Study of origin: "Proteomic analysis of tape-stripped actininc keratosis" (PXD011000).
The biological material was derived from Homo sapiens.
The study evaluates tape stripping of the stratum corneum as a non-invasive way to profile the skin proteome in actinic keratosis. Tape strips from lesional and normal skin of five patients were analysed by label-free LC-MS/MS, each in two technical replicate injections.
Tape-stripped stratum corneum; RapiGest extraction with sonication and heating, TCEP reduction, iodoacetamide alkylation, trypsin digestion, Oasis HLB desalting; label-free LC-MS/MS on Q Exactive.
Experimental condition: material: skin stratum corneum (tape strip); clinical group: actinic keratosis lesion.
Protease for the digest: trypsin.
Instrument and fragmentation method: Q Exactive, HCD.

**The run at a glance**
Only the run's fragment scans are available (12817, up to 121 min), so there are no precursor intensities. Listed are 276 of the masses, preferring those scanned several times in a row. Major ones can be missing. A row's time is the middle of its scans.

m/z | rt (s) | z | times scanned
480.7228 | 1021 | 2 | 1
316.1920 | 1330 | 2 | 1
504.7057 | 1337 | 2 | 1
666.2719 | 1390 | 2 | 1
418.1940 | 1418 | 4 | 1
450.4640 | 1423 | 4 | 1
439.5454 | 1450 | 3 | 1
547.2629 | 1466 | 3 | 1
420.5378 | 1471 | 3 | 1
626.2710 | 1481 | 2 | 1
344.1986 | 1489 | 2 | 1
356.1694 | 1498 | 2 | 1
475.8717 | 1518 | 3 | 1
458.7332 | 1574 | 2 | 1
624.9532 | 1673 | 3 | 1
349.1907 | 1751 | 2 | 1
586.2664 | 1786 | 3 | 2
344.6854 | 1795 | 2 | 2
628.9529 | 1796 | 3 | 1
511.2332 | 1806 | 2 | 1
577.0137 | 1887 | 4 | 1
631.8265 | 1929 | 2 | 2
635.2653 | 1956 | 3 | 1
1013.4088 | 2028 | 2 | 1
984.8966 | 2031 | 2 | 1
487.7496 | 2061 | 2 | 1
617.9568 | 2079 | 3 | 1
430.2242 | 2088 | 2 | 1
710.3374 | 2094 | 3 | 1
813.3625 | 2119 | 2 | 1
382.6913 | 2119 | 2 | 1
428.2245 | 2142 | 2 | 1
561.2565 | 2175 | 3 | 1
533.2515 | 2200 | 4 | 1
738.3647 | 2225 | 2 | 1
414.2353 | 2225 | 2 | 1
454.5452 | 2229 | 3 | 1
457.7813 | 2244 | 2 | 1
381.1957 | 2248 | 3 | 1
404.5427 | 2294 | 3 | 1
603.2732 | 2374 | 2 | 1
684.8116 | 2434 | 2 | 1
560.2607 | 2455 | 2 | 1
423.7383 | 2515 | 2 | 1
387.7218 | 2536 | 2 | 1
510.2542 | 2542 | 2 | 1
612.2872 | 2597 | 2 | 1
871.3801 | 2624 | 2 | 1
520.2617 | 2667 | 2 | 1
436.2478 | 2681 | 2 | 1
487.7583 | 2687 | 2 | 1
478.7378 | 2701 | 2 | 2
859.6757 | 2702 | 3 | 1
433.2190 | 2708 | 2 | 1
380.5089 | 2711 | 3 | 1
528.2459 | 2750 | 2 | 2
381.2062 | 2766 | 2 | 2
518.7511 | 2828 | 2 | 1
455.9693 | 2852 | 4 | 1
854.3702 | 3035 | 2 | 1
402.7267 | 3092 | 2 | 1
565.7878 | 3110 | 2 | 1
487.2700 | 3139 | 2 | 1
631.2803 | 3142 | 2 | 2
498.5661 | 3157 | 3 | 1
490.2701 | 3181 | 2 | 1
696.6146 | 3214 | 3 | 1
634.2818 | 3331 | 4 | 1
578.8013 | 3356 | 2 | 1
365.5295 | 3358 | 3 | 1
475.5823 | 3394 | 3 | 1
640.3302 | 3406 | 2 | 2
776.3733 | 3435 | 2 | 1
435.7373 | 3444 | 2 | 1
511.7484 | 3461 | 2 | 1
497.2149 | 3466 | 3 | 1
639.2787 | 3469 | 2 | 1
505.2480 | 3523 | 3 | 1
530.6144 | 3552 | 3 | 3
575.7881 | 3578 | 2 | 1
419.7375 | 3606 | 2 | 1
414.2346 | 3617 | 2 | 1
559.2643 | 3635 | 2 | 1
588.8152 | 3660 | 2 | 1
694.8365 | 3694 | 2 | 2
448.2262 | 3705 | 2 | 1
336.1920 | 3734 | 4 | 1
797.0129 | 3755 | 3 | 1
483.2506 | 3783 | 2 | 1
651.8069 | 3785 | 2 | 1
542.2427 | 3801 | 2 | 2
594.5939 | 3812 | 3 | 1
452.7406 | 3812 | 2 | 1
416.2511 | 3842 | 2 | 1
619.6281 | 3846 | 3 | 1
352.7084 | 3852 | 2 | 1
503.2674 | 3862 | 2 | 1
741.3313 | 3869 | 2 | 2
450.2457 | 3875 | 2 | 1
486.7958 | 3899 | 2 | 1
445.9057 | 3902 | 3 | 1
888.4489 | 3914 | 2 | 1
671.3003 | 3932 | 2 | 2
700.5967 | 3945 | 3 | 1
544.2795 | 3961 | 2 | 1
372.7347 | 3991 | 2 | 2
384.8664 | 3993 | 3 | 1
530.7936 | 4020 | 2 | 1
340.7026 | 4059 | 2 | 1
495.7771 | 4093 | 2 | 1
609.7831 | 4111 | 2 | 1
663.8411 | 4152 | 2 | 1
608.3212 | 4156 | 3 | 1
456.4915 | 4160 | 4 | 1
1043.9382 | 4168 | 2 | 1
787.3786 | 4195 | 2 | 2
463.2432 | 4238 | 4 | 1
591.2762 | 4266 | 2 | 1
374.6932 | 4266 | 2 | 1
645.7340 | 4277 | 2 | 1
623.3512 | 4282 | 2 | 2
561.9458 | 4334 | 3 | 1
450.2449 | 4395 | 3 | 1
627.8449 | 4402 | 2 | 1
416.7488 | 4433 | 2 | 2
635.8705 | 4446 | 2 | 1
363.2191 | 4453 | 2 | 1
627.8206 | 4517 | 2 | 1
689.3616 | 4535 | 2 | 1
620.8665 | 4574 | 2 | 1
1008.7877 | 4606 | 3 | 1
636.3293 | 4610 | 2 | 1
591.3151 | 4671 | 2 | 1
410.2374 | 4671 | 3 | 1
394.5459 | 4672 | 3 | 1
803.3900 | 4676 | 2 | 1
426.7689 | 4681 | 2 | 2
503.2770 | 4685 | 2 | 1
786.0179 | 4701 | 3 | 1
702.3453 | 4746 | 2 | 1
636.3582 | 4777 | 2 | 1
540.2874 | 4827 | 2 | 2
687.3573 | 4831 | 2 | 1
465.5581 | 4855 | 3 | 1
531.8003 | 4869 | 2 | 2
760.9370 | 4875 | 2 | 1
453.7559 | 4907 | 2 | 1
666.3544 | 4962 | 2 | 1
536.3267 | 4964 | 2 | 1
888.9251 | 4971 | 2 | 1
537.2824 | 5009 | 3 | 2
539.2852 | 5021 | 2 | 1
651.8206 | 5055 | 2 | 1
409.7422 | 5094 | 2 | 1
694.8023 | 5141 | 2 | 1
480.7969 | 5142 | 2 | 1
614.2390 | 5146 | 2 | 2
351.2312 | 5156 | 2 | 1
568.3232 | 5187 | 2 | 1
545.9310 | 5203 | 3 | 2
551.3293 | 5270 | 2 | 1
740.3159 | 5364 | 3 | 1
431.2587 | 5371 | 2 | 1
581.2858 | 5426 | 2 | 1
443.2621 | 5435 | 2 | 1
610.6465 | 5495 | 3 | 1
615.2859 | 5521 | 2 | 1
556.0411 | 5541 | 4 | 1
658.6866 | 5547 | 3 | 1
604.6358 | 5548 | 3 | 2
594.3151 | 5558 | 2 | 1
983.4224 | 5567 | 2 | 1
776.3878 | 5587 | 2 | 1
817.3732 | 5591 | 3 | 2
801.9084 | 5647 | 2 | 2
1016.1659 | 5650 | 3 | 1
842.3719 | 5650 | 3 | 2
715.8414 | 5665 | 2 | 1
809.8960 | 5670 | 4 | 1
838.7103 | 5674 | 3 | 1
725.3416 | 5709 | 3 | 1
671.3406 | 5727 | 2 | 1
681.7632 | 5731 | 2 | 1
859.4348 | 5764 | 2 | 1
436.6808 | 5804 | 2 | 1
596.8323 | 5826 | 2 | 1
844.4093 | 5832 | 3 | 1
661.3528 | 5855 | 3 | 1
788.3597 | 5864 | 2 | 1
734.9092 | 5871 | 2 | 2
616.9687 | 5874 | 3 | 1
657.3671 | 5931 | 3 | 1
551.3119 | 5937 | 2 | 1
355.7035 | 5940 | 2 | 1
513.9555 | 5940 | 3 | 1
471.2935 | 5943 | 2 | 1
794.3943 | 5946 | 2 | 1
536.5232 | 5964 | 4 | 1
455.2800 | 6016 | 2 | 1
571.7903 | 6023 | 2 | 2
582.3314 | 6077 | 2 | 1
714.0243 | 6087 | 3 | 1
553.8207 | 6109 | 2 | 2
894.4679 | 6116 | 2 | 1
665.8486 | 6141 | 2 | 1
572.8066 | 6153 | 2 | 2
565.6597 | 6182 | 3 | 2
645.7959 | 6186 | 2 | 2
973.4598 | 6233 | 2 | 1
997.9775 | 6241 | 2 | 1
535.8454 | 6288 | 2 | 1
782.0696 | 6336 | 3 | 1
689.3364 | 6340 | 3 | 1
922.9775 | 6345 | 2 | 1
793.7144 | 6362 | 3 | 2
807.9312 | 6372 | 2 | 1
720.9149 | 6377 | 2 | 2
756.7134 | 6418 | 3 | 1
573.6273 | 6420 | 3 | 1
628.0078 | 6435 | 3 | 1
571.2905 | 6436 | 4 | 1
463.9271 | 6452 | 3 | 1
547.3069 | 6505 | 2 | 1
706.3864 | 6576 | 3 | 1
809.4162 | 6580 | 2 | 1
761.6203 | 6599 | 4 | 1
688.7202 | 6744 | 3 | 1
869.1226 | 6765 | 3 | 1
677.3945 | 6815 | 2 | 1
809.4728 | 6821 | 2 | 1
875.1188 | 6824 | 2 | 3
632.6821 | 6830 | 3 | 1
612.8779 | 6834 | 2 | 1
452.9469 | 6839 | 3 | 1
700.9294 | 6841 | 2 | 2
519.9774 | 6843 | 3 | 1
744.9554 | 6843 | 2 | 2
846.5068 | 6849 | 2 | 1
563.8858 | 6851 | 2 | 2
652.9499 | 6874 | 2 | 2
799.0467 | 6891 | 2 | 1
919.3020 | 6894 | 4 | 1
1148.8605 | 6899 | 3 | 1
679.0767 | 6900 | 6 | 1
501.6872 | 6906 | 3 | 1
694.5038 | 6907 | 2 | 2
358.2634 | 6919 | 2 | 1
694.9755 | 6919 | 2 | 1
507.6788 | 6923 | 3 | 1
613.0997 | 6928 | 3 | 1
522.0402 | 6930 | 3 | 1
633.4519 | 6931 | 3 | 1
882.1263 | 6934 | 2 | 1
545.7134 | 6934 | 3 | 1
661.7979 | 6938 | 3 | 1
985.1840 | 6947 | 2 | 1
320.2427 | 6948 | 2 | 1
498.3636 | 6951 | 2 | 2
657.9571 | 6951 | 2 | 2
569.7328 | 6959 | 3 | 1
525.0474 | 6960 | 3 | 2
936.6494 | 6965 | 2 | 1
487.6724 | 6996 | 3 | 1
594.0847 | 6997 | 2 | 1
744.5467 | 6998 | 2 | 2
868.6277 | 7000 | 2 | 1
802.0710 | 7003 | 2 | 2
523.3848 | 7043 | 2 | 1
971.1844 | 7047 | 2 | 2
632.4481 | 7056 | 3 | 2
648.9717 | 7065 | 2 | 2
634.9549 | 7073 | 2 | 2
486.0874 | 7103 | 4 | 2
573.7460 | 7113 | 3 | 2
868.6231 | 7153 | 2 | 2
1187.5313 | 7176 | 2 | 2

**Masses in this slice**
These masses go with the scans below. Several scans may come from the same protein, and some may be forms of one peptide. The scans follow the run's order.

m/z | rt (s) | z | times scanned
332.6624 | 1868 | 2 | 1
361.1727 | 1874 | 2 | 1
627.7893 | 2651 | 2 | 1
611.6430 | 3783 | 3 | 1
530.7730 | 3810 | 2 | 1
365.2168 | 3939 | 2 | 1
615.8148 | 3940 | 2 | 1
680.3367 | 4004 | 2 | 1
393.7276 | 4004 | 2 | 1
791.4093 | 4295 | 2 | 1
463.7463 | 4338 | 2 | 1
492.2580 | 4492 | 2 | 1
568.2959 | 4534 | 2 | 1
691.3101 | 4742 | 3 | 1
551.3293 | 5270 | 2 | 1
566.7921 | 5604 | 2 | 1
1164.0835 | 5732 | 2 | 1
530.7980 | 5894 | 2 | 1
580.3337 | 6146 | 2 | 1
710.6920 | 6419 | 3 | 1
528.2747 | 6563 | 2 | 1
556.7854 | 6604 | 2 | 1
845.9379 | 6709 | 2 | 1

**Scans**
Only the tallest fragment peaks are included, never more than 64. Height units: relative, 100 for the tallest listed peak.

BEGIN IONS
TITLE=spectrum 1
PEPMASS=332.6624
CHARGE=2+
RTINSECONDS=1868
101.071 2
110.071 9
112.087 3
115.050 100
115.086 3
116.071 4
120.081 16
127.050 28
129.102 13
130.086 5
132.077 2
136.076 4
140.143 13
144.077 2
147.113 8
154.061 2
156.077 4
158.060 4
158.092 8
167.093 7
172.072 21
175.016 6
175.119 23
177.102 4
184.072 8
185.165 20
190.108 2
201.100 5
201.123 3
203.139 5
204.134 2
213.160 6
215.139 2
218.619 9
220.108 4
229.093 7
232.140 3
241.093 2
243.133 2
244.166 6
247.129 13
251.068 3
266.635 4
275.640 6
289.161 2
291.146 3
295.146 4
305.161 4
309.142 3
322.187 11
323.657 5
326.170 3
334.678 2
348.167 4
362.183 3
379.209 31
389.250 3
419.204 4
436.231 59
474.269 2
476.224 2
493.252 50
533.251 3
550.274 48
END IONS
Peak labels: {"112.087": "imm. R-NH3", "115.050": "b2", "120.081": "imm. F", "144.077": "a3", "154.061": "b3-H2O", "158.092": "y1-NH3", "172.072": "b3", "175.119": "y1", "201.100": "a4", "218.619": "y4(2+)", "229.093": "b4", "247.129": "y5(2+)", "275.640": "y6(2+)", "305.161": "y2-NH3", "322.187": "y2", "323.657": "p-H2O(2+)", "362.183": "y3-NH3", "379.209": "y3", "419.204": "y4-NH3", "436.231": "y4", "476.224": "y5-NH3", "493.252": "y5", "533.251": "y6-NH3", "550.274": "y6"}
Possible sequences:
1) GGGGGGFR - near certain, 99%

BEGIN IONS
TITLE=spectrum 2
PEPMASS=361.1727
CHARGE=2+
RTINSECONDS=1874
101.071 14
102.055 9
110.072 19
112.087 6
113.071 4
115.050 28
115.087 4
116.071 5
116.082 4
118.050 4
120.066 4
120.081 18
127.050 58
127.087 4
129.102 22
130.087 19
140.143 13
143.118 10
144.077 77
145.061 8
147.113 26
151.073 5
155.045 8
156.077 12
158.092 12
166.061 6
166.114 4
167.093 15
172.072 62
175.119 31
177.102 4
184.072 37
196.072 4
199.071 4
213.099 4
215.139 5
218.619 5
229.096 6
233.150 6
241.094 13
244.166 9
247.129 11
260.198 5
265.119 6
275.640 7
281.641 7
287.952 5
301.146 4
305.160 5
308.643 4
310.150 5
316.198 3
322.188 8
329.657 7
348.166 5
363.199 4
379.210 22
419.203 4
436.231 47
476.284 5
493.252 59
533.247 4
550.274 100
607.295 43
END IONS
Against scan 1, this peptide measures about 57.02 Da heavier. Shared peaks include scan 1's y2, y3, y4, y4(2+), y5, y5(2+), y6 and y6(2+). Moved by the same mass: that scan's b2 to 172.072, b3 to 229.096.
Peak labels: {"112.087": "imm. R-NH3", "115.050": "b1", "120.081": "imm. F", "144.077": "a2", "158.092": "y1-NH3", "172.072": "b2", "175.119": "y1", "218.619": "y4(2+)", "229.096": "b3", "247.129": "y5(2+)", "275.640": "y6(2+)", "305.160": "y2-NH3", "322.188": "y2", "379.210": "y3", "419.203": "y4-NH3", "436.231": "y4", "493.252": "y5", "533.247": "y6-NH3", "550.274": "y6", "607.295": "y7"}
Possible sequences:
1) [+57.0215]-GGGGGGFR - very likely, 90%

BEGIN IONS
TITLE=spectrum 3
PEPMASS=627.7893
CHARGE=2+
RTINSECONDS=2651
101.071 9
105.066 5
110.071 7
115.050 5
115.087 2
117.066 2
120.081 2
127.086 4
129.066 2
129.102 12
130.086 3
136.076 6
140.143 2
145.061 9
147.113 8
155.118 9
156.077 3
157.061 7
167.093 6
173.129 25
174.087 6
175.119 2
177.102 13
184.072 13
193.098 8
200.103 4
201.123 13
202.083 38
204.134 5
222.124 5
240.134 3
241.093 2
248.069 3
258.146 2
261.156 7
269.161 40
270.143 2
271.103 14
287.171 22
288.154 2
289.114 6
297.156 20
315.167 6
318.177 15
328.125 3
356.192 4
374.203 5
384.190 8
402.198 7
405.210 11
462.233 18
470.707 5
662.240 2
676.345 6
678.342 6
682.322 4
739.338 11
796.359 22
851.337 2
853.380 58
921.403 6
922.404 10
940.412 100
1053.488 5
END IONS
Peak labels: no assignments
Possible sequences: none found

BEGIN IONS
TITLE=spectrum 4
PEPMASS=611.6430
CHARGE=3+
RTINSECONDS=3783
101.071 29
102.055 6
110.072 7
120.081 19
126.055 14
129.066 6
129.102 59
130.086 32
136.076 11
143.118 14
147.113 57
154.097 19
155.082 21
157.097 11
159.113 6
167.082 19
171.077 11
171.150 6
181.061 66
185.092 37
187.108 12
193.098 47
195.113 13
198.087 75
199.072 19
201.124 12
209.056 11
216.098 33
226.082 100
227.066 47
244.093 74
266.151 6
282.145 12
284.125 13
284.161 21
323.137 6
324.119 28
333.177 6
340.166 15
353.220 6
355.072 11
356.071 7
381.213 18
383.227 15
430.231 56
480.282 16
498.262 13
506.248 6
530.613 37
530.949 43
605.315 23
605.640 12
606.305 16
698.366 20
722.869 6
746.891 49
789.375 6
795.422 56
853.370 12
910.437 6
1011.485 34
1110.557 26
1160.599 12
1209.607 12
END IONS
Peak labels: {"101.071": "a1", "102.055": "imm. E", "110.072": "imm. H", "129.102": "y1-H2O", "130.086": "y1-NH3", "147.113": "y1", "155.082": "internal-PG", "157.097": "internal-PS-CO", "159.113": "internal-SV-CO", "167.082": "internal-PS-H2O", "185.092": "internal-PS", "187.108": "internal-SV", "195.113": "internal-PP", "201.124": "internal-VT", "216.098": "a2", "226.082": "b2-H2O", "227.066": "b2-NH3", "244.093": "b2", "266.151": "internal-PSV-H2O", "282.145": "internal-PPS", "284.125": "internal-PGE", "284.161": "internal-PSV", "323.137": "b3-H2O", "324.119": "b3-NH3", "333.177": "y3", "381.213": "internal-PPSV", "383.227": "internal-PSVV", "430.231": "y4", "480.282": "internal-PPSVV", "498.262": "y14(3+)", "506.248": "y9(2+)", "530.613": "y15(3+)", "530.949": "y15(3+) 13C", "605.315": "y11(2+)", "605.640": "p-H2O(3+)", "698.366": "y13(2+)", "746.891": "y14(2+)", "795.422": "y15(2+)", "910.437": "y8", "1011.485": "y9", "1110.557": "y10"}
Possible sequences:
1) QDPPSVVVTSH[+57.0215]QAPGEK - likely, 70%

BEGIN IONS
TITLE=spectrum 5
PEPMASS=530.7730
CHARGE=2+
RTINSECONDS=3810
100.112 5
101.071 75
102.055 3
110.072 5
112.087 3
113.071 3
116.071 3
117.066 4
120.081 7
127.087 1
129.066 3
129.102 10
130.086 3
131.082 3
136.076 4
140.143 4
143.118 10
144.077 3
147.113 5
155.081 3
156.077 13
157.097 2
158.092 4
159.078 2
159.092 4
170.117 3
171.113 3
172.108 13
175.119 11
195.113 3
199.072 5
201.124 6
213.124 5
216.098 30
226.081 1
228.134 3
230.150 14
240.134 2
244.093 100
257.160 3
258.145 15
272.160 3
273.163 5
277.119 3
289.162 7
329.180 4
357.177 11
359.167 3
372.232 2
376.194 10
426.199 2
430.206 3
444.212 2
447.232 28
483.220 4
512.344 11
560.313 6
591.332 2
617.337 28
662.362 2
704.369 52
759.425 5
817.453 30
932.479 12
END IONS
Peak labels: {"101.071": "a1", "112.087": "imm. R-NH3", "129.066": "b1", "131.082": "internal-AS-CO", "143.118": "internal-GI-CO", "158.092": "y1-NH3", "159.078": "internal-AS", "171.113": "internal-GI", "175.119": "y1", "201.124": "internal-LS", "216.098": "a2", "226.081": "b2-H2O", "240.134": "internal-LSG-H2O", "244.093": "b2", "258.145": "internal-LSG", "272.160": "internal-IAS", "289.162": "y3", "329.180": "a3", "357.177": "b3", "359.167": "y4-NH3", "376.194": "y4", "426.199": "b4-H2O", "430.206": "y5-NH3", "444.212": "b4", "447.232": "y5", "483.220": "b5-H2O", "560.313": "y6", "617.337": "y7", "704.369": "y8", "817.453": "y9", "932.479": "y10"}
Possible sequences:
1) [+57.0215]-ADLSGIASGGR - very likely, 85%

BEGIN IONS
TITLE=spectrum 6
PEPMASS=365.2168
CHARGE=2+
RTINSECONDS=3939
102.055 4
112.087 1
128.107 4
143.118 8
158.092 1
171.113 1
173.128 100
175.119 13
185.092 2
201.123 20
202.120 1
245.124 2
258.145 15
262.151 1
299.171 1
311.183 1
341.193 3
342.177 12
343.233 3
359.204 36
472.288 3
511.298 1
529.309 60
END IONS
Peak labels: {"112.087": "imm. R-NH3", "143.118": "internal-LG-CO", "158.092": "y1-NH3", "171.113": "internal-LG", "173.128": "a2", "175.119": "y1", "185.092": "internal-PS", "201.123": "b2", "245.124": "y2-NH3", "258.145": "b3", "262.151": "y2", "341.193": "y3-H2O", "342.177": "y3-NH3", "359.204": "y3", "472.288": "y4", "511.298": "y5-H2O", "529.309": "y5"}
Possible sequences:
1) SLGIPSR - near certain, 98%

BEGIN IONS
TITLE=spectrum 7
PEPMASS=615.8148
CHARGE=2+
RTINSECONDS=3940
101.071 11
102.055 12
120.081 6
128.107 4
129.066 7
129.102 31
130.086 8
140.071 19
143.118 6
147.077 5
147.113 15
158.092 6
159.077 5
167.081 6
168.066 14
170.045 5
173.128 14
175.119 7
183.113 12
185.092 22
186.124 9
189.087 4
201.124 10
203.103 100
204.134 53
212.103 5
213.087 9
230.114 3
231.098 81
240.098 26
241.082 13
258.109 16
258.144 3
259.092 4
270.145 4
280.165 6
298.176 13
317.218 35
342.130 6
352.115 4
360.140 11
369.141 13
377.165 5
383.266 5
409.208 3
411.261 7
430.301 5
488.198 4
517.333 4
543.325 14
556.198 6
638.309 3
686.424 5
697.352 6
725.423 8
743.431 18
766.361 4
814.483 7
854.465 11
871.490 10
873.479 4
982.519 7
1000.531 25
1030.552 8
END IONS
Peak labels: {"101.071": "imm. Q", "102.055": "imm. E", "129.102": "y1-H2O", "130.086": "y1-NH3", "147.113": "y1", "167.081": "internal-PS-H2O", "173.128": "internal-SI-CO", "183.113": "internal-SI-H2O", "185.092": "internal-PS", "186.124": "y2-H2O", "201.124": "internal-SI", "203.103": "a2", "204.134": "y2", "213.087": "b2-H2O", "230.114": "internal-EQ-CO", "231.098": "b2", "240.098": "internal-EQ-H2O", "241.082": "internal-EE-H2O", "258.109": "internal-EQ", "259.092": "internal-EE", "280.165": "internal-PSI-H2O", "298.176": "internal-PSI", "317.218": "y3", "342.130": "b3-H2O", "360.140": "b3", "411.261": "internal-PSII", "430.301": "y4", "488.198": "b4", "517.333": "y5", "725.423": "y7-H2O", "743.431": "y7", "854.465": "y8-NH3", "871.490": "y8", "982.519": "y9-H2O", "1000.531": "y9"}
Possible sequences:
1) TEEQEPSIIGK - near certain, 99%

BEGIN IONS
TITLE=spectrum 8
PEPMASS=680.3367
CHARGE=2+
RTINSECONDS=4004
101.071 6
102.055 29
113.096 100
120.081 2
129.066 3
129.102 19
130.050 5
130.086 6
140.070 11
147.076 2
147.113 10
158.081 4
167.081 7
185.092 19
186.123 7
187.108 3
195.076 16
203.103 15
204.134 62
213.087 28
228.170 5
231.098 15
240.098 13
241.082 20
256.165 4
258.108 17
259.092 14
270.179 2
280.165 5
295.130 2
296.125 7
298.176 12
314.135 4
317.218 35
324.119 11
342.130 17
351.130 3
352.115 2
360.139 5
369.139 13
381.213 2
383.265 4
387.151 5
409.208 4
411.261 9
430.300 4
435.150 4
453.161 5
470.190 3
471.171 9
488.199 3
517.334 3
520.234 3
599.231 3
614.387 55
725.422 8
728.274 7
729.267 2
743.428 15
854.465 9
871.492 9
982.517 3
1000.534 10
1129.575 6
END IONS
Relative to scan 7, this peptide measures about 129.04 Da heavier. Shared peaks include scan 7's y1, y2, y3, y4, y5, y7, y8 and y9. Shifted by that mass: that scan's b2 to 360.139 (b3 here).
Peak labels: {"101.071": "imm. Q", "102.055": "a1", "129.102": "y1-H2O", "130.086": "y1-NH3", "147.113": "y1", "167.081": "internal-PS-H2O", "185.092": "internal-PS", "186.123": "y2-H2O", "187.108": "y2-NH3", "203.103": "a2", "204.134": "y2", "213.087": "b2-H2O", "231.098": "b2", "240.098": "internal-EQ-H2O", "241.082": "internal-EE-H2O", "258.108": "internal-EQ", "259.092": "internal-EE", "280.165": "internal-PSI-H2O", "296.125": "internal-EPS-H2O", "298.176": "internal-PSI", "314.135": "internal-EPS", "317.218": "y3", "342.130": "b3-H2O", "360.139": "b3", "369.139": "internal-EEQ-H2O", "387.151": "internal-EEQ", "411.261": "internal-PSII", "430.300": "y4", "471.171": "b4-H2O", "488.199": "internal-TEEQ", "517.334": "y5", "599.231": "b5-H2O", "614.387": "y6", "725.422": "y7-H2O", "728.274": "b6-H2O", "743.428": "y7", "854.465": "y8-NH3", "871.492": "y8", "982.517": "y9-H2O", "1000.534": "y9", "1129.575": "y10"}
Possible sequences:
1) ETEEQEPSIIGK - near certain, 99%

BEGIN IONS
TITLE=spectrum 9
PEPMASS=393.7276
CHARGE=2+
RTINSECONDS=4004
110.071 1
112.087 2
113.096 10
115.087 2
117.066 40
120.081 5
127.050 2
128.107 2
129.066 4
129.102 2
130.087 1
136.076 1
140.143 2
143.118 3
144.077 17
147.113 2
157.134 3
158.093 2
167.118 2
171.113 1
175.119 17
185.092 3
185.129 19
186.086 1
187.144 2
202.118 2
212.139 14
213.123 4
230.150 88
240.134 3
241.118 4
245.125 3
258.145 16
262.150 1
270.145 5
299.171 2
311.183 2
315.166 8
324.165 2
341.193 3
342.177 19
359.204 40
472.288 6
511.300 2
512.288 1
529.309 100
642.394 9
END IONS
Against scan 6, the neutral mass is about 57.02 Da heavier. The peaks in common include scan 6's y1, y2, y3, y4 and y5. Moved by the same mass: that scan's b2 to 258.145, b3 to 315.166.
Peak labels: {"112.087": "imm. R-NH3", "117.066": "a1", "143.118": "internal-LG-CO", "158.093": "y1-NH3", "171.113": "internal-LG", "175.119": "y1", "185.092": "internal-PS", "230.150": "a2", "240.134": "b2-H2O", "245.125": "y2-NH3", "258.145": "b2", "262.150": "y2", "315.166": "b3", "341.193": "y3-H2O", "342.177": "y3-NH3", "359.204": "y3", "472.288": "y4", "511.300": "y5-H2O", "512.288": "y5-NH3", "529.309": "y5", "642.394": "y6"}
Possible sequences:
1) [+57.0215]-SLGIPSR - very likely, 85%

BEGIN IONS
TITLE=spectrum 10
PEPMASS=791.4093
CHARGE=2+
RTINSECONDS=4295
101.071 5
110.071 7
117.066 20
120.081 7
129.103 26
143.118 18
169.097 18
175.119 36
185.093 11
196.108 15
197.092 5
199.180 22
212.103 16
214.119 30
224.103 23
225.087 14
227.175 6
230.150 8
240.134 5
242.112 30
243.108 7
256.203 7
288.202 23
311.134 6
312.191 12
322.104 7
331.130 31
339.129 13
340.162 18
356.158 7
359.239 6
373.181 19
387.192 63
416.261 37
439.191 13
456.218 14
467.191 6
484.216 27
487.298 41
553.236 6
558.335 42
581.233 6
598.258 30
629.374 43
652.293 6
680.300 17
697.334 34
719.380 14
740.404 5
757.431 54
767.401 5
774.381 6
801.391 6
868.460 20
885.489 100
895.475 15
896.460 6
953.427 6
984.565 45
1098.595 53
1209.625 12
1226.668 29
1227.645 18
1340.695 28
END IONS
Peak labels: {"101.071": "imm. Q", "117.066": "a1", "175.119": "y1", "212.103": "internal-PN", "214.119": "a2", "224.103": "b2-H2O", "242.112": "b2", "243.108": "internal-NQ", "288.202": "y2", "339.129": "b3-NH3", "340.162": "internal-PNQ", "356.158": "b3", "359.239": "y3", "416.261": "y4", "456.218": "a4", "467.191": "b4-NH3", "484.216": "b4", "487.298": "y5", "558.335": "y6", "581.233": "b5-NH3", "598.258": "b5", "629.374": "y7", "680.300": "b6-NH3", "697.334": "b6", "719.380": "y14(2+)", "740.404": "y8-NH3", "757.431": "y8", "868.460": "y9-NH3", "885.489": "y9", "984.565": "y10", "1098.595": "y11", "1209.625": "y12-NH3", "1226.668": "y12", "1340.695": "y13"}
Possible sequences:
1) [+57.0215]-SPNQNVQQAAAGALR - likely, 65%

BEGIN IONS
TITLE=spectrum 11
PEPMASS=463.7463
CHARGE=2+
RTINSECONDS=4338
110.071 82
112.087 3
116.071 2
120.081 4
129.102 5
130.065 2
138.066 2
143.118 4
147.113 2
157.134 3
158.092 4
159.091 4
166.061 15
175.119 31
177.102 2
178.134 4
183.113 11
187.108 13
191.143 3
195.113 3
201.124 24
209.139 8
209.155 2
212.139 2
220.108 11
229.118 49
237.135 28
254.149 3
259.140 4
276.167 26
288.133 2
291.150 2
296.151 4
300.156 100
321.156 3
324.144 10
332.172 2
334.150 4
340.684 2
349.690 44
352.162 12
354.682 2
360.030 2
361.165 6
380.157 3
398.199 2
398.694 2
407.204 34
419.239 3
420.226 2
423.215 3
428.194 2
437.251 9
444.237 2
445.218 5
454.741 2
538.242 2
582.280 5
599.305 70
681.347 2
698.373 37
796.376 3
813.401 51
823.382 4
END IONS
Peak labels: {"110.071": "imm. H", "112.087": "imm. R-NH3", "158.092": "y1-NH3", "159.091": "imm. W", "175.119": "y1", "201.124": "a2", "209.139": "internal-VH-CO", "229.118": "b2", "237.135": "internal-VH", "259.140": "y2-NH3", "276.167": "y2", "288.133": "internal-WT", "291.150": "y4-H2O(2+)", "296.151": "internal-HW-CO", "300.156": "y4(2+)", "324.144": "internal-HW", "340.684": "y5-H2O(2+)", "349.690": "y5(2+)", "352.162": "internal-DVH", "398.199": "y6-H2O(2+)", "398.694": "y6-NH3(2+)", "407.204": "y6(2+)", "423.215": "internal-VHW", "444.237": "y3-H2O", "445.218": "y3-NH3", "454.741": "p-H2O(2+)", "538.242": "internal-DVHW", "582.280": "y4-NH3", "599.305": "y4", "681.347": "y5-NH3", "698.373": "y5", "796.376": "y6-NH3", "813.401": "y6"}
Possible sequences:
1) IDVHWTR - very likely, 95%

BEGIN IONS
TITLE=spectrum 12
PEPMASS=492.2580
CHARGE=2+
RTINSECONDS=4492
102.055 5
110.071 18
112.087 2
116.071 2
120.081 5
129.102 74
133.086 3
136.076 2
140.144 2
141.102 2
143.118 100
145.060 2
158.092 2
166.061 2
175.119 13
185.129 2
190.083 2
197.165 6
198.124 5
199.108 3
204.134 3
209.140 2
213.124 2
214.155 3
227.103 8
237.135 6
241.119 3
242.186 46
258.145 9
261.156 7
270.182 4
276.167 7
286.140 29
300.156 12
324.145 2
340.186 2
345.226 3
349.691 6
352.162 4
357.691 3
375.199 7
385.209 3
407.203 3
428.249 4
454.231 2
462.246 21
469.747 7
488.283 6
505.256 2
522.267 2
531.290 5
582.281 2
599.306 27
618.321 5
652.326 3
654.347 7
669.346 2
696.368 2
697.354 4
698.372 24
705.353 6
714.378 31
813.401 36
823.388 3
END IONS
Compared with scan 11, the neutral mass is about 57.02 Da heavier. Recurring here: scan 11's y1, y2, y4, y4(2+), y5, y5(2+), y6 and y6(2+). Moved by the same mass: that scan's b2 to 286.140.
Peak labels: {"110.071": "imm. H", "112.087": "imm. R-NH3", "143.118": "a1", "158.092": "y1-NH3", "175.119": "y1", "209.140": "internal-VH-CO", "237.135": "internal-VH", "258.145": "a2", "276.167": "y2", "286.140": "b2", "300.156": "y4(2+)", "324.145": "internal-HW", "349.691": "y5(2+)", "352.162": "internal-DVH", "385.209": "b3", "407.203": "y6(2+)", "462.246": "y3", "522.267": "b4", "582.281": "y4-NH3", "599.306": "y4", "698.372": "y5", "813.401": "y6"}
Possible sequences:
1) [+57.0215]-IDVHWTR - very likely, 85%

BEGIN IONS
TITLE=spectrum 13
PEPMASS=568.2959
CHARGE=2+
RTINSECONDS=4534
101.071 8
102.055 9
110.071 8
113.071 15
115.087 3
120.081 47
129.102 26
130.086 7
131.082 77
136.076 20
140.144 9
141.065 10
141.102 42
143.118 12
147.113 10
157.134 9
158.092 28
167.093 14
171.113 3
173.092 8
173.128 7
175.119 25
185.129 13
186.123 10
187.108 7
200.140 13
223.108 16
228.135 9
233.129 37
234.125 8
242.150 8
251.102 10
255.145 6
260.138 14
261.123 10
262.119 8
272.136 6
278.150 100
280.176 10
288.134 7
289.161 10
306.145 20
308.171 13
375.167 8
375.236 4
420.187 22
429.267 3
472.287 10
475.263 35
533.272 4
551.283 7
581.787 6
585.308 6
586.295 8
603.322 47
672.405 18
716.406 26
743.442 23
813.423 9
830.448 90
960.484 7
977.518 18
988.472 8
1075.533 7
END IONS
Peak labels: {"101.071": "imm. Q", "120.081": "imm. F", "131.082": "a1", "158.092": "y1-NH3", "175.119": "y1", "187.108": "internal-SV", "200.140": "internal-NI-CO", "228.135": "internal-NI", "234.125": "internal-FN-CO", "242.150": "internal-IQ", "262.119": "internal-FN", "272.136": "y2-NH3", "278.150": "a2", "288.134": "b2-H2O", "289.161": "y2", "306.145": "b2", "420.187": "b3", "475.263": "y4", "533.272": "b4", "585.308": "y5-H2O", "586.295": "y5-NH3", "603.322": "y5", "716.406": "y6", "813.423": "y7-NH3", "830.448": "y7", "960.484": "y8-NH3", "977.518": "y8"}
Possible sequences:
1) [+57.0215]-TFNIQSVNR - very likely, 85%

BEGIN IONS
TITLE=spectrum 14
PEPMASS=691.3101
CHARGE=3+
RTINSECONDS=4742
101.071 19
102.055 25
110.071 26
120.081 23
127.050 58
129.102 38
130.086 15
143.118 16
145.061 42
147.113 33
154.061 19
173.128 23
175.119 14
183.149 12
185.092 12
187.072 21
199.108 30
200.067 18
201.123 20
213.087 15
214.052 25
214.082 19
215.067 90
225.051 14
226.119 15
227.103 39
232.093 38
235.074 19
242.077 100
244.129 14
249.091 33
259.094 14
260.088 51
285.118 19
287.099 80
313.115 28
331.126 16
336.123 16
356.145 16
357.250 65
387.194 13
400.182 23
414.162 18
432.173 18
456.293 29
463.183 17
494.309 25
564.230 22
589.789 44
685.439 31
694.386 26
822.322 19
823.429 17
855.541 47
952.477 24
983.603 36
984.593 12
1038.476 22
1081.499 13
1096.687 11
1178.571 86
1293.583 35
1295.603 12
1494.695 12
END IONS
Peak labels: {"102.055": "imm. E", "110.071": "imm. H", "129.102": "y1-H2O", "130.086": "y1-NH3", "145.061": "a1", "147.113": "y1", "173.128": "internal-SL-CO", "185.092": "internal-DP-CO", "199.108": "internal-PE-CO", "201.123": "internal-SL", "213.087": "internal-DP", "227.103": "internal-PE", "232.093": "a2", "235.074": "internal-M[+15.9949]S", "242.077": "b2-H2O", "249.091": "internal-TM[+15.9949]", "259.094": "internal-EE", "260.088": "b2", "313.115": "b3-H2O", "331.126": "b3", "336.123": "internal-TM[+15.9949]S", "356.145": "internal-PEE", "357.250": "y3", "414.162": "b4-H2O", "432.173": "b4", "463.183": "internal-M[+15.9949]SLD", "494.309": "y4", "589.789": "y10(2+)", "694.386": "y6", "823.429": "y7", "952.477": "y8", "1178.571": "y10"}
Possible sequences:
1) [+57.0215]-DSATM[+15.9949]SLDPEEEAEHPIK - likely, 75%

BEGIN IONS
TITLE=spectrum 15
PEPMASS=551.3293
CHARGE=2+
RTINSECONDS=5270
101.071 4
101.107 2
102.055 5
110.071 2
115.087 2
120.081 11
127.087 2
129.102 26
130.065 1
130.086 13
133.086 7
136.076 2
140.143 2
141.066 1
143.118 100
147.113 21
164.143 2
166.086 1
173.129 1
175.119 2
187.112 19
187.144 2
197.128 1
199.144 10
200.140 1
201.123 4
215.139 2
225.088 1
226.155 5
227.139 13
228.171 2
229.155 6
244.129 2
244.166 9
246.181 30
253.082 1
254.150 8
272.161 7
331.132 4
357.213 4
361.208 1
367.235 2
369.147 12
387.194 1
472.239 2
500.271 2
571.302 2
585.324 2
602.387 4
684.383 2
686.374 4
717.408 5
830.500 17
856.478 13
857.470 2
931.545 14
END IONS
Peak labels: {"101.107": "imm. K", "129.102": "y1-H2O", "130.086": "y1-NH3", "143.118": "a1", "147.113": "y1", "187.144": "internal-TL-CO", "197.128": "internal-TL-H2O", "215.139": "internal-TL", "228.171": "y2-H2O", "229.155": "y2-NH3", "244.129": "internal-DK", "244.166": "a2", "246.181": "y2", "254.150": "b2-H2O", "272.161": "b2", "357.213": "internal-LDK", "361.208": "y3", "367.235": "b3-H2O", "472.239": "internal-DKLD", "500.271": "b4", "602.387": "y5", "717.408": "y6", "830.500": "y7", "856.478": "b7", "931.545": "y8"}
Possible sequences:
1) [+57.0215]-LTLDKLDVK - very likely, 90%

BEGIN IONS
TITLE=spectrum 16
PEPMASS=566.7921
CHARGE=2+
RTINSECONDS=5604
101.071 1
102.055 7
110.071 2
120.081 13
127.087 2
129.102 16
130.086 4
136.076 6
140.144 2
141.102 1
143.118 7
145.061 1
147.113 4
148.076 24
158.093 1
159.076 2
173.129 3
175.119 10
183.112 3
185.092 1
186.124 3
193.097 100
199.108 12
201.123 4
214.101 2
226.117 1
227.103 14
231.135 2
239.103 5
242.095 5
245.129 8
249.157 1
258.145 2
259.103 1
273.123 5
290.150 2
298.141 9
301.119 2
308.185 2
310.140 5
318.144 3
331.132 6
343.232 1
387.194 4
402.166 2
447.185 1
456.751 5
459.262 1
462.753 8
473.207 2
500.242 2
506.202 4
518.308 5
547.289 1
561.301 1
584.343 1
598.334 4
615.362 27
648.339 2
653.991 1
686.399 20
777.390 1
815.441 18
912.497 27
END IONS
Peak labels: {"102.055": "imm. E", "120.081": "imm. F", "136.076": "imm. Y", "158.093": "y1-NH3", "175.119": "y1", "193.097": "a1", "199.108": "internal-PE-CO", "227.103": "internal-PE", "245.129": "internal-PF", "290.150": "a2", "298.141": "internal-PEA", "308.185": "y5(2+)", "318.144": "b2", "447.185": "b3", "456.751": "y8(2+)", "518.308": "y4", "598.334": "y5-NH3", "615.362": "y5", "686.399": "y6", "815.441": "y7", "912.497": "y8"}
Possible sequences:
1) [+57.0215]-YPEAPPFVR - very likely, 85%

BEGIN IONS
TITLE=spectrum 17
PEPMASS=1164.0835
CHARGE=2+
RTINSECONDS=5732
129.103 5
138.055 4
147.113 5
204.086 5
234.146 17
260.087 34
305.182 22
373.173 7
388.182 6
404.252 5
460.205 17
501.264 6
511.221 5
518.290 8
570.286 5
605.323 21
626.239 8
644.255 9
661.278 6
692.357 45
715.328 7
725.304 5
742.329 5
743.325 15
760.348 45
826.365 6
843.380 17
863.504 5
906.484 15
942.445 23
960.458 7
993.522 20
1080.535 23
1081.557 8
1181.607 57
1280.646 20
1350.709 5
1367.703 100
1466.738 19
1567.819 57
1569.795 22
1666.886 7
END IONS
Peak labels: {"129.103": "y1-H2O", "147.113": "y1", "234.146": "y2", "260.087": "b3", "305.182": "y3", "373.173": "b4", "388.182": "internal-SSNV", "404.252": "y4", "460.205": "b5", "501.264": "y5-NH3", "518.290": "y5", "605.323": "y6", "644.255": "b7-NH3", "661.278": "b7", "692.357": "y7", "742.329": "b8-H2O", "743.325": "b8-NH3", "760.348": "b8", "843.380": "b9-H2O", "906.484": "y9", "942.445": "b10-H2O", "960.458": "b10", "993.522": "y10", "1080.535": "y11", "1181.607": "y12", "1280.646": "y13", "1367.703": "y14", "1567.819": "y16", "1666.886": "y17"}
Possible sequences:
1) SGDLSSNVTVSVTSSTISSNVASK - near certain, 99%

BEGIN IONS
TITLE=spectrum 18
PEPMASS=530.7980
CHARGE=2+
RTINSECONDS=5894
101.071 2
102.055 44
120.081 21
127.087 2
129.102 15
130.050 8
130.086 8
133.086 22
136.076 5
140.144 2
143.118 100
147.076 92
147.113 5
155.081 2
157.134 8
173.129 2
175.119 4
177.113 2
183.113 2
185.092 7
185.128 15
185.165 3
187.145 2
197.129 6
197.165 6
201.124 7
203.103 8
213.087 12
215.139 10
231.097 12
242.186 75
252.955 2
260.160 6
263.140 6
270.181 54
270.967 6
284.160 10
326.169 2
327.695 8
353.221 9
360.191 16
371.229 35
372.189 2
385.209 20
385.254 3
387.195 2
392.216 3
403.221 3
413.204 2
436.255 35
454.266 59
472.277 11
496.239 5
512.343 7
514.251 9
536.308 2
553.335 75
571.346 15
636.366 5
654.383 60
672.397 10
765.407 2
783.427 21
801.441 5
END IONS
Peak labels: {"102.055": "imm. E", "143.118": "a1", "147.076": "y2", "157.134": "internal-IA-CO", "173.129": "internal-VT-CO", "183.113": "internal-VT-H2O", "185.092": "internal-TT-H2O", "185.128": "internal-IA", "201.124": "internal-VT", "203.103": "internal-TT", "213.087": "internal-TE-H2O", "231.097": "internal-TE", "242.186": "a2", "260.160": "y3", "270.181": "b2", "353.221": "b3-H2O", "371.229": "b3", "403.221": "internal-TTVT", "454.266": "b4-H2O", "472.277": "b4", "553.335": "b5-H2O", "571.346": "b5", "654.383": "b6-H2O", "672.397": "b6", "783.427": "b7-H2O", "801.441": "b7"}
Possible sequences:
1) [+57.0215]-LVTTVTEIAG - likely, 75%

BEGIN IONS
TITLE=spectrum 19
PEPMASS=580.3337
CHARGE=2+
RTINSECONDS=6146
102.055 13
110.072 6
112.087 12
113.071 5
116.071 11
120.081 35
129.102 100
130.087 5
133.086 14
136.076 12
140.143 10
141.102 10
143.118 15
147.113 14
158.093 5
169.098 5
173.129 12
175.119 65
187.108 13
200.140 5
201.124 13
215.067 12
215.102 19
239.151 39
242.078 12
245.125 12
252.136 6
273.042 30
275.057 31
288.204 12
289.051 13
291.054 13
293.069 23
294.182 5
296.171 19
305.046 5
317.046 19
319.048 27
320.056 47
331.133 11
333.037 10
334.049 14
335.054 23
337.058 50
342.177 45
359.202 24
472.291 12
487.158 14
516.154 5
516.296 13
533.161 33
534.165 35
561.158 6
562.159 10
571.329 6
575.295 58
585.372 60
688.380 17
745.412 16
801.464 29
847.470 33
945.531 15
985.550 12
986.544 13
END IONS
Peak labels: {"112.087": "imm. R-NH3", "120.081": "imm. F", "129.102": "a1", "158.093": "y1-NH3", "175.119": "y1", "245.125": "y2-NH3", "296.171": "b2-NH3", "342.177": "y3-NH3", "359.202": "y3", "472.291": "y4", "571.329": "p-H2O(2+)", "575.295": "b4", "585.372": "y5", "688.380": "b5", "801.464": "b6", "847.470": "y7", "985.550": "b8", "986.544": "y8-NH3"}
Possible sequences:
1) [+57.0215]-VRFDILPSR - likely, 70%

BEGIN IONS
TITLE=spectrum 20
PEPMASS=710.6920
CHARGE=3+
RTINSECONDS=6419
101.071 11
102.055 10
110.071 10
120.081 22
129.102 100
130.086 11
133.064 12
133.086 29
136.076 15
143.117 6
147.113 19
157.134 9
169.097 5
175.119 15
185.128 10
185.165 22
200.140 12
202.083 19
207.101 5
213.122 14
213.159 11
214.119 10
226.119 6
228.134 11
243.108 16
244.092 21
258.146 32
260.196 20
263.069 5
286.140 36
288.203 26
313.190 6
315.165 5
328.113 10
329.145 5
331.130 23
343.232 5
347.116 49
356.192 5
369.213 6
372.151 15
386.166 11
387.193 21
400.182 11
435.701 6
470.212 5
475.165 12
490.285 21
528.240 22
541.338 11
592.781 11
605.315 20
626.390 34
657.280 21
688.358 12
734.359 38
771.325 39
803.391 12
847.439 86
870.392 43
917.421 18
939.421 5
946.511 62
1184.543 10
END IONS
Peak labels: {"101.071": "imm. Q", "102.055": "imm. E", "129.102": "a1", "130.086": "y1-NH3", "147.113": "y1", "185.165": "internal-LV-CO", "200.140": "internal-NL-CO", "202.083": "internal-SN", "213.159": "internal-LV", "214.119": "internal-NV", "228.134": "internal-NL", "243.108": "internal-NQ", "244.092": "internal-EN", "258.146": "a2", "260.196": "y2", "286.140": "b2", "315.165": "internal-SNL", "372.151": "internal-ENQ", "400.182": "b3", "475.165": "internal-EDTE", "490.285": "y4", "528.240": "b4", "605.315": "y5", "657.280": "b5", "734.359": "y6", "771.325": "b6", "847.439": "y7", "870.392": "b7", "939.421": "b8-H2O", "946.511": "y8", "1184.543": "b10"}
Possible sequences:
1) [+57.0215]-VENQENVSNLVIEDTELK - likely, 65%
2) VE[+57.0215]NQENVSNLVIEDTELK - long shot, 10%
Same sequence; the site is what is uncertain.

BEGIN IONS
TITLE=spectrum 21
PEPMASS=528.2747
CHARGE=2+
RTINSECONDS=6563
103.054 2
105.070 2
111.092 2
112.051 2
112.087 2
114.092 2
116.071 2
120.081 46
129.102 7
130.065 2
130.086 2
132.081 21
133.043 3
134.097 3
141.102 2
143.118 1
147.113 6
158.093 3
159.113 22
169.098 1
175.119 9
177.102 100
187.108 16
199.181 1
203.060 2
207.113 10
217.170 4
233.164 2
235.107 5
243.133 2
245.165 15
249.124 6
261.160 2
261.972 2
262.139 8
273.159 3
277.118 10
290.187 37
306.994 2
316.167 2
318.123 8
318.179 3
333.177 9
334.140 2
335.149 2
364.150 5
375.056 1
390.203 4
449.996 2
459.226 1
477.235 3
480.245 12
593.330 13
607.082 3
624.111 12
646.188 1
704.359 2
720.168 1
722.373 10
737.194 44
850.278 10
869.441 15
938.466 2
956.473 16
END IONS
Peak labels: {"120.081": "imm. F", "129.102": "y1-H2O", "130.086": "y1-NH3", "147.113": "y1", "159.113": "a2", "169.098": "b2-H2O", "187.108": "b2", "262.139": "y2", "316.167": "b3-H2O", "333.177": "y3", "334.140": "internal-FAD", "364.150": "internal-SFE", "390.203": "internal-FEL", "477.235": "internal-SFEL", "480.245": "y4", "593.330": "y5", "704.359": "y6-H2O", "722.373": "y6", "869.441": "y7", "938.466": "y8-H2O", "956.473": "y8"}
Possible sequences:
1) VSFELFADK - near certain, 99%

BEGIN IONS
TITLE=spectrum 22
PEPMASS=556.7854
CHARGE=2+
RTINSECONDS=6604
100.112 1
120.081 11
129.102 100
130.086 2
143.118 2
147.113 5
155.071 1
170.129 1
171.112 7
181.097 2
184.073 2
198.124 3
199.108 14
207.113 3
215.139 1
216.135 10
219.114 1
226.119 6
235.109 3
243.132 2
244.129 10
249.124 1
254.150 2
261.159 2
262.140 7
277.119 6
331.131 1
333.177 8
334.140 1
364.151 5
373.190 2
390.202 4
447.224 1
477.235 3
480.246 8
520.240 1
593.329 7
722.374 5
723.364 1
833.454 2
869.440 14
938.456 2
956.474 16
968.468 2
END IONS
Compared with scan 21, this peptide measures about 57.02 Da heavier. Recurring here: that scan's y1, y2, y3, y4, y5, y6, y7 and y8. Moved by the same mass: scan 21's b2 to 244.129.
Peak labels: {"120.081": "imm. F", "129.102": "a1", "130.086": "y1-NH3", "147.113": "y1", "207.113": "internal-SF-CO", "215.139": "internal-EL-CO", "216.135": "a2", "219.114": "internal-FA", "226.119": "b2-H2O", "235.109": "internal-SF", "243.132": "internal-EL", "244.129": "b2", "249.124": "internal-FE-CO", "261.159": "internal-LF", "262.140": "y2", "277.119": "internal-FE", "333.177": "y3", "334.140": "internal-FAD", "364.151": "internal-SFE", "373.190": "b3-H2O", "390.202": "internal-FEL", "447.224": "internal-LFAD", "477.235": "internal-SFEL", "480.246": "y4", "520.240": "b4", "593.329": "y5", "722.374": "y6", "869.440": "y7", "938.456": "y8-H2O", "956.474": "y8"}
Possible sequences:
1) [+57.0215]-VSFELFADK - very likely, 85%

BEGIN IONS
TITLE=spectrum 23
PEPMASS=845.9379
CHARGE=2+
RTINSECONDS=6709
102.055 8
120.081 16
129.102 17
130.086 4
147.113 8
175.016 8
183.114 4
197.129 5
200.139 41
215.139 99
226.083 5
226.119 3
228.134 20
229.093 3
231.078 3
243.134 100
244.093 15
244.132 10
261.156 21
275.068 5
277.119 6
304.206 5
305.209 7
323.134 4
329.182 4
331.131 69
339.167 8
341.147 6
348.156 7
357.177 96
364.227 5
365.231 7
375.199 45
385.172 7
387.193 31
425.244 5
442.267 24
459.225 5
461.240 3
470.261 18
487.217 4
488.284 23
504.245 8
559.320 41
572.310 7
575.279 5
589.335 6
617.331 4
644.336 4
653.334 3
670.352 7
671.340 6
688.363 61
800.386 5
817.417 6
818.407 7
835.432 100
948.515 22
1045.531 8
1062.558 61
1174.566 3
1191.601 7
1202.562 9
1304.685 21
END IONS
Peak labels: {"102.055": "imm. E", "120.081": "imm. F", "129.102": "y1-H2O", "130.086": "y1-NH3", "147.113": "y1", "226.083": "b2-H2O", "244.093": "b2", "329.182": "a3", "339.167": "b3-H2O", "357.177": "b3", "487.217": "y4-NH3", "504.245": "b4", "617.331": "y5", "800.386": "y7-NH3"}
Possible sequences:
1) [+57.0215]-GEIFELKAELNNEK - long shot, 20%
2) GE[+57.0215]IFELKAELNNEK - long shot, 10%
Same sequence; the site is what is uncertain.

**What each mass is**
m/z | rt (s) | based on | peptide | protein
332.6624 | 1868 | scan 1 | GGGGGGFR | KRT2 (or a close relative)
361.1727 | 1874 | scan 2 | [+57.0215]-GGGGGGFR | KRT2 (or a close relative)
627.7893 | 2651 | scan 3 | unassigned | -
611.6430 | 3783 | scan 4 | QDPPSVVVTSH[+57.0215]QAPGEK (uncertain) | AZGP1, if the peptide is right
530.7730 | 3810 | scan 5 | [+57.0215]-ADLSGIASGGR | SERPINB7
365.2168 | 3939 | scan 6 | SLGIPSR | TGM3 (or a close relative)
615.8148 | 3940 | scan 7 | TEEQEPSIIGK | TGM3
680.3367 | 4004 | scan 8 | ETEEQEPSIIGK | TGM3
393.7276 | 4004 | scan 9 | [+57.0215]-SLGIPSR | TGM3 (or a close relative)
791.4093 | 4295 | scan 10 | [+57.0215]-SPNQNVQQAAAGALR (uncertain) | PKP1, if the peptide is right
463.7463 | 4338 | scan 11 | IDVHWTR | AZGP1
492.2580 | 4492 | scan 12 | [+57.0215]-IDVHWTR | AZGP1
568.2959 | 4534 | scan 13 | [+57.0215]-TFNIQSVNR | A2ML1
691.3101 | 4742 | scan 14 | [+57.0215]-DSATM[+15.9949]SLDPEEEAEHPIK (uncertain) | TGM3, if the peptide is right
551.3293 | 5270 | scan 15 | [+57.0215]-LTLDKLDVK | PGK1
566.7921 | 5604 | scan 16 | [+57.0215]-YPEAPPFVR | UBE2V1
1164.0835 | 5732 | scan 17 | SGDLSSNVTVSVTSSTISSNVASK | KRT2 (or a close relative)
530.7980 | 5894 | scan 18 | [+57.0215]-LVTTVTEIAG (uncertain) | CAP1, if the peptide is right
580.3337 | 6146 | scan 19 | [+57.0215]-VRFDILPSR (uncertain) | TGM3, if the peptide is right
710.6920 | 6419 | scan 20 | [+57.0215]-VENQENVSNLVIEDTELK (uncertain) | CAP1, if the peptide is right
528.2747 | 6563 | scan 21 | VSFELFADK | PPIA
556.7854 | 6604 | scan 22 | [+57.0215]-VSFELFADK | PPIA
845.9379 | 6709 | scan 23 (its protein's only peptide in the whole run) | [+57.0215]-GEIFELKAELNNEK (only a guess) | AP2B1, if the peptide is right (rests on one peptide)

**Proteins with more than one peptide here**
- Scans 1, 2 and 17: 2 peptides of Keratin, type II cytoskeletal 2 epidermal (KRT2, P35908). These scans cover residues 13-20 and 492-515 of its 639 residues. 1 of the peptides could also come from a close relative.
- Scans 6, 7, 8 and 9: 3 peptides of Protein-glutamine gamma-glutamyltransferase E (TGM3, Q08188). These scans cover residues 286-292 and 475-486 of its 693 residues. 1 of the peptides could also come from a close relative. Scans 14 and 19 may belong here too.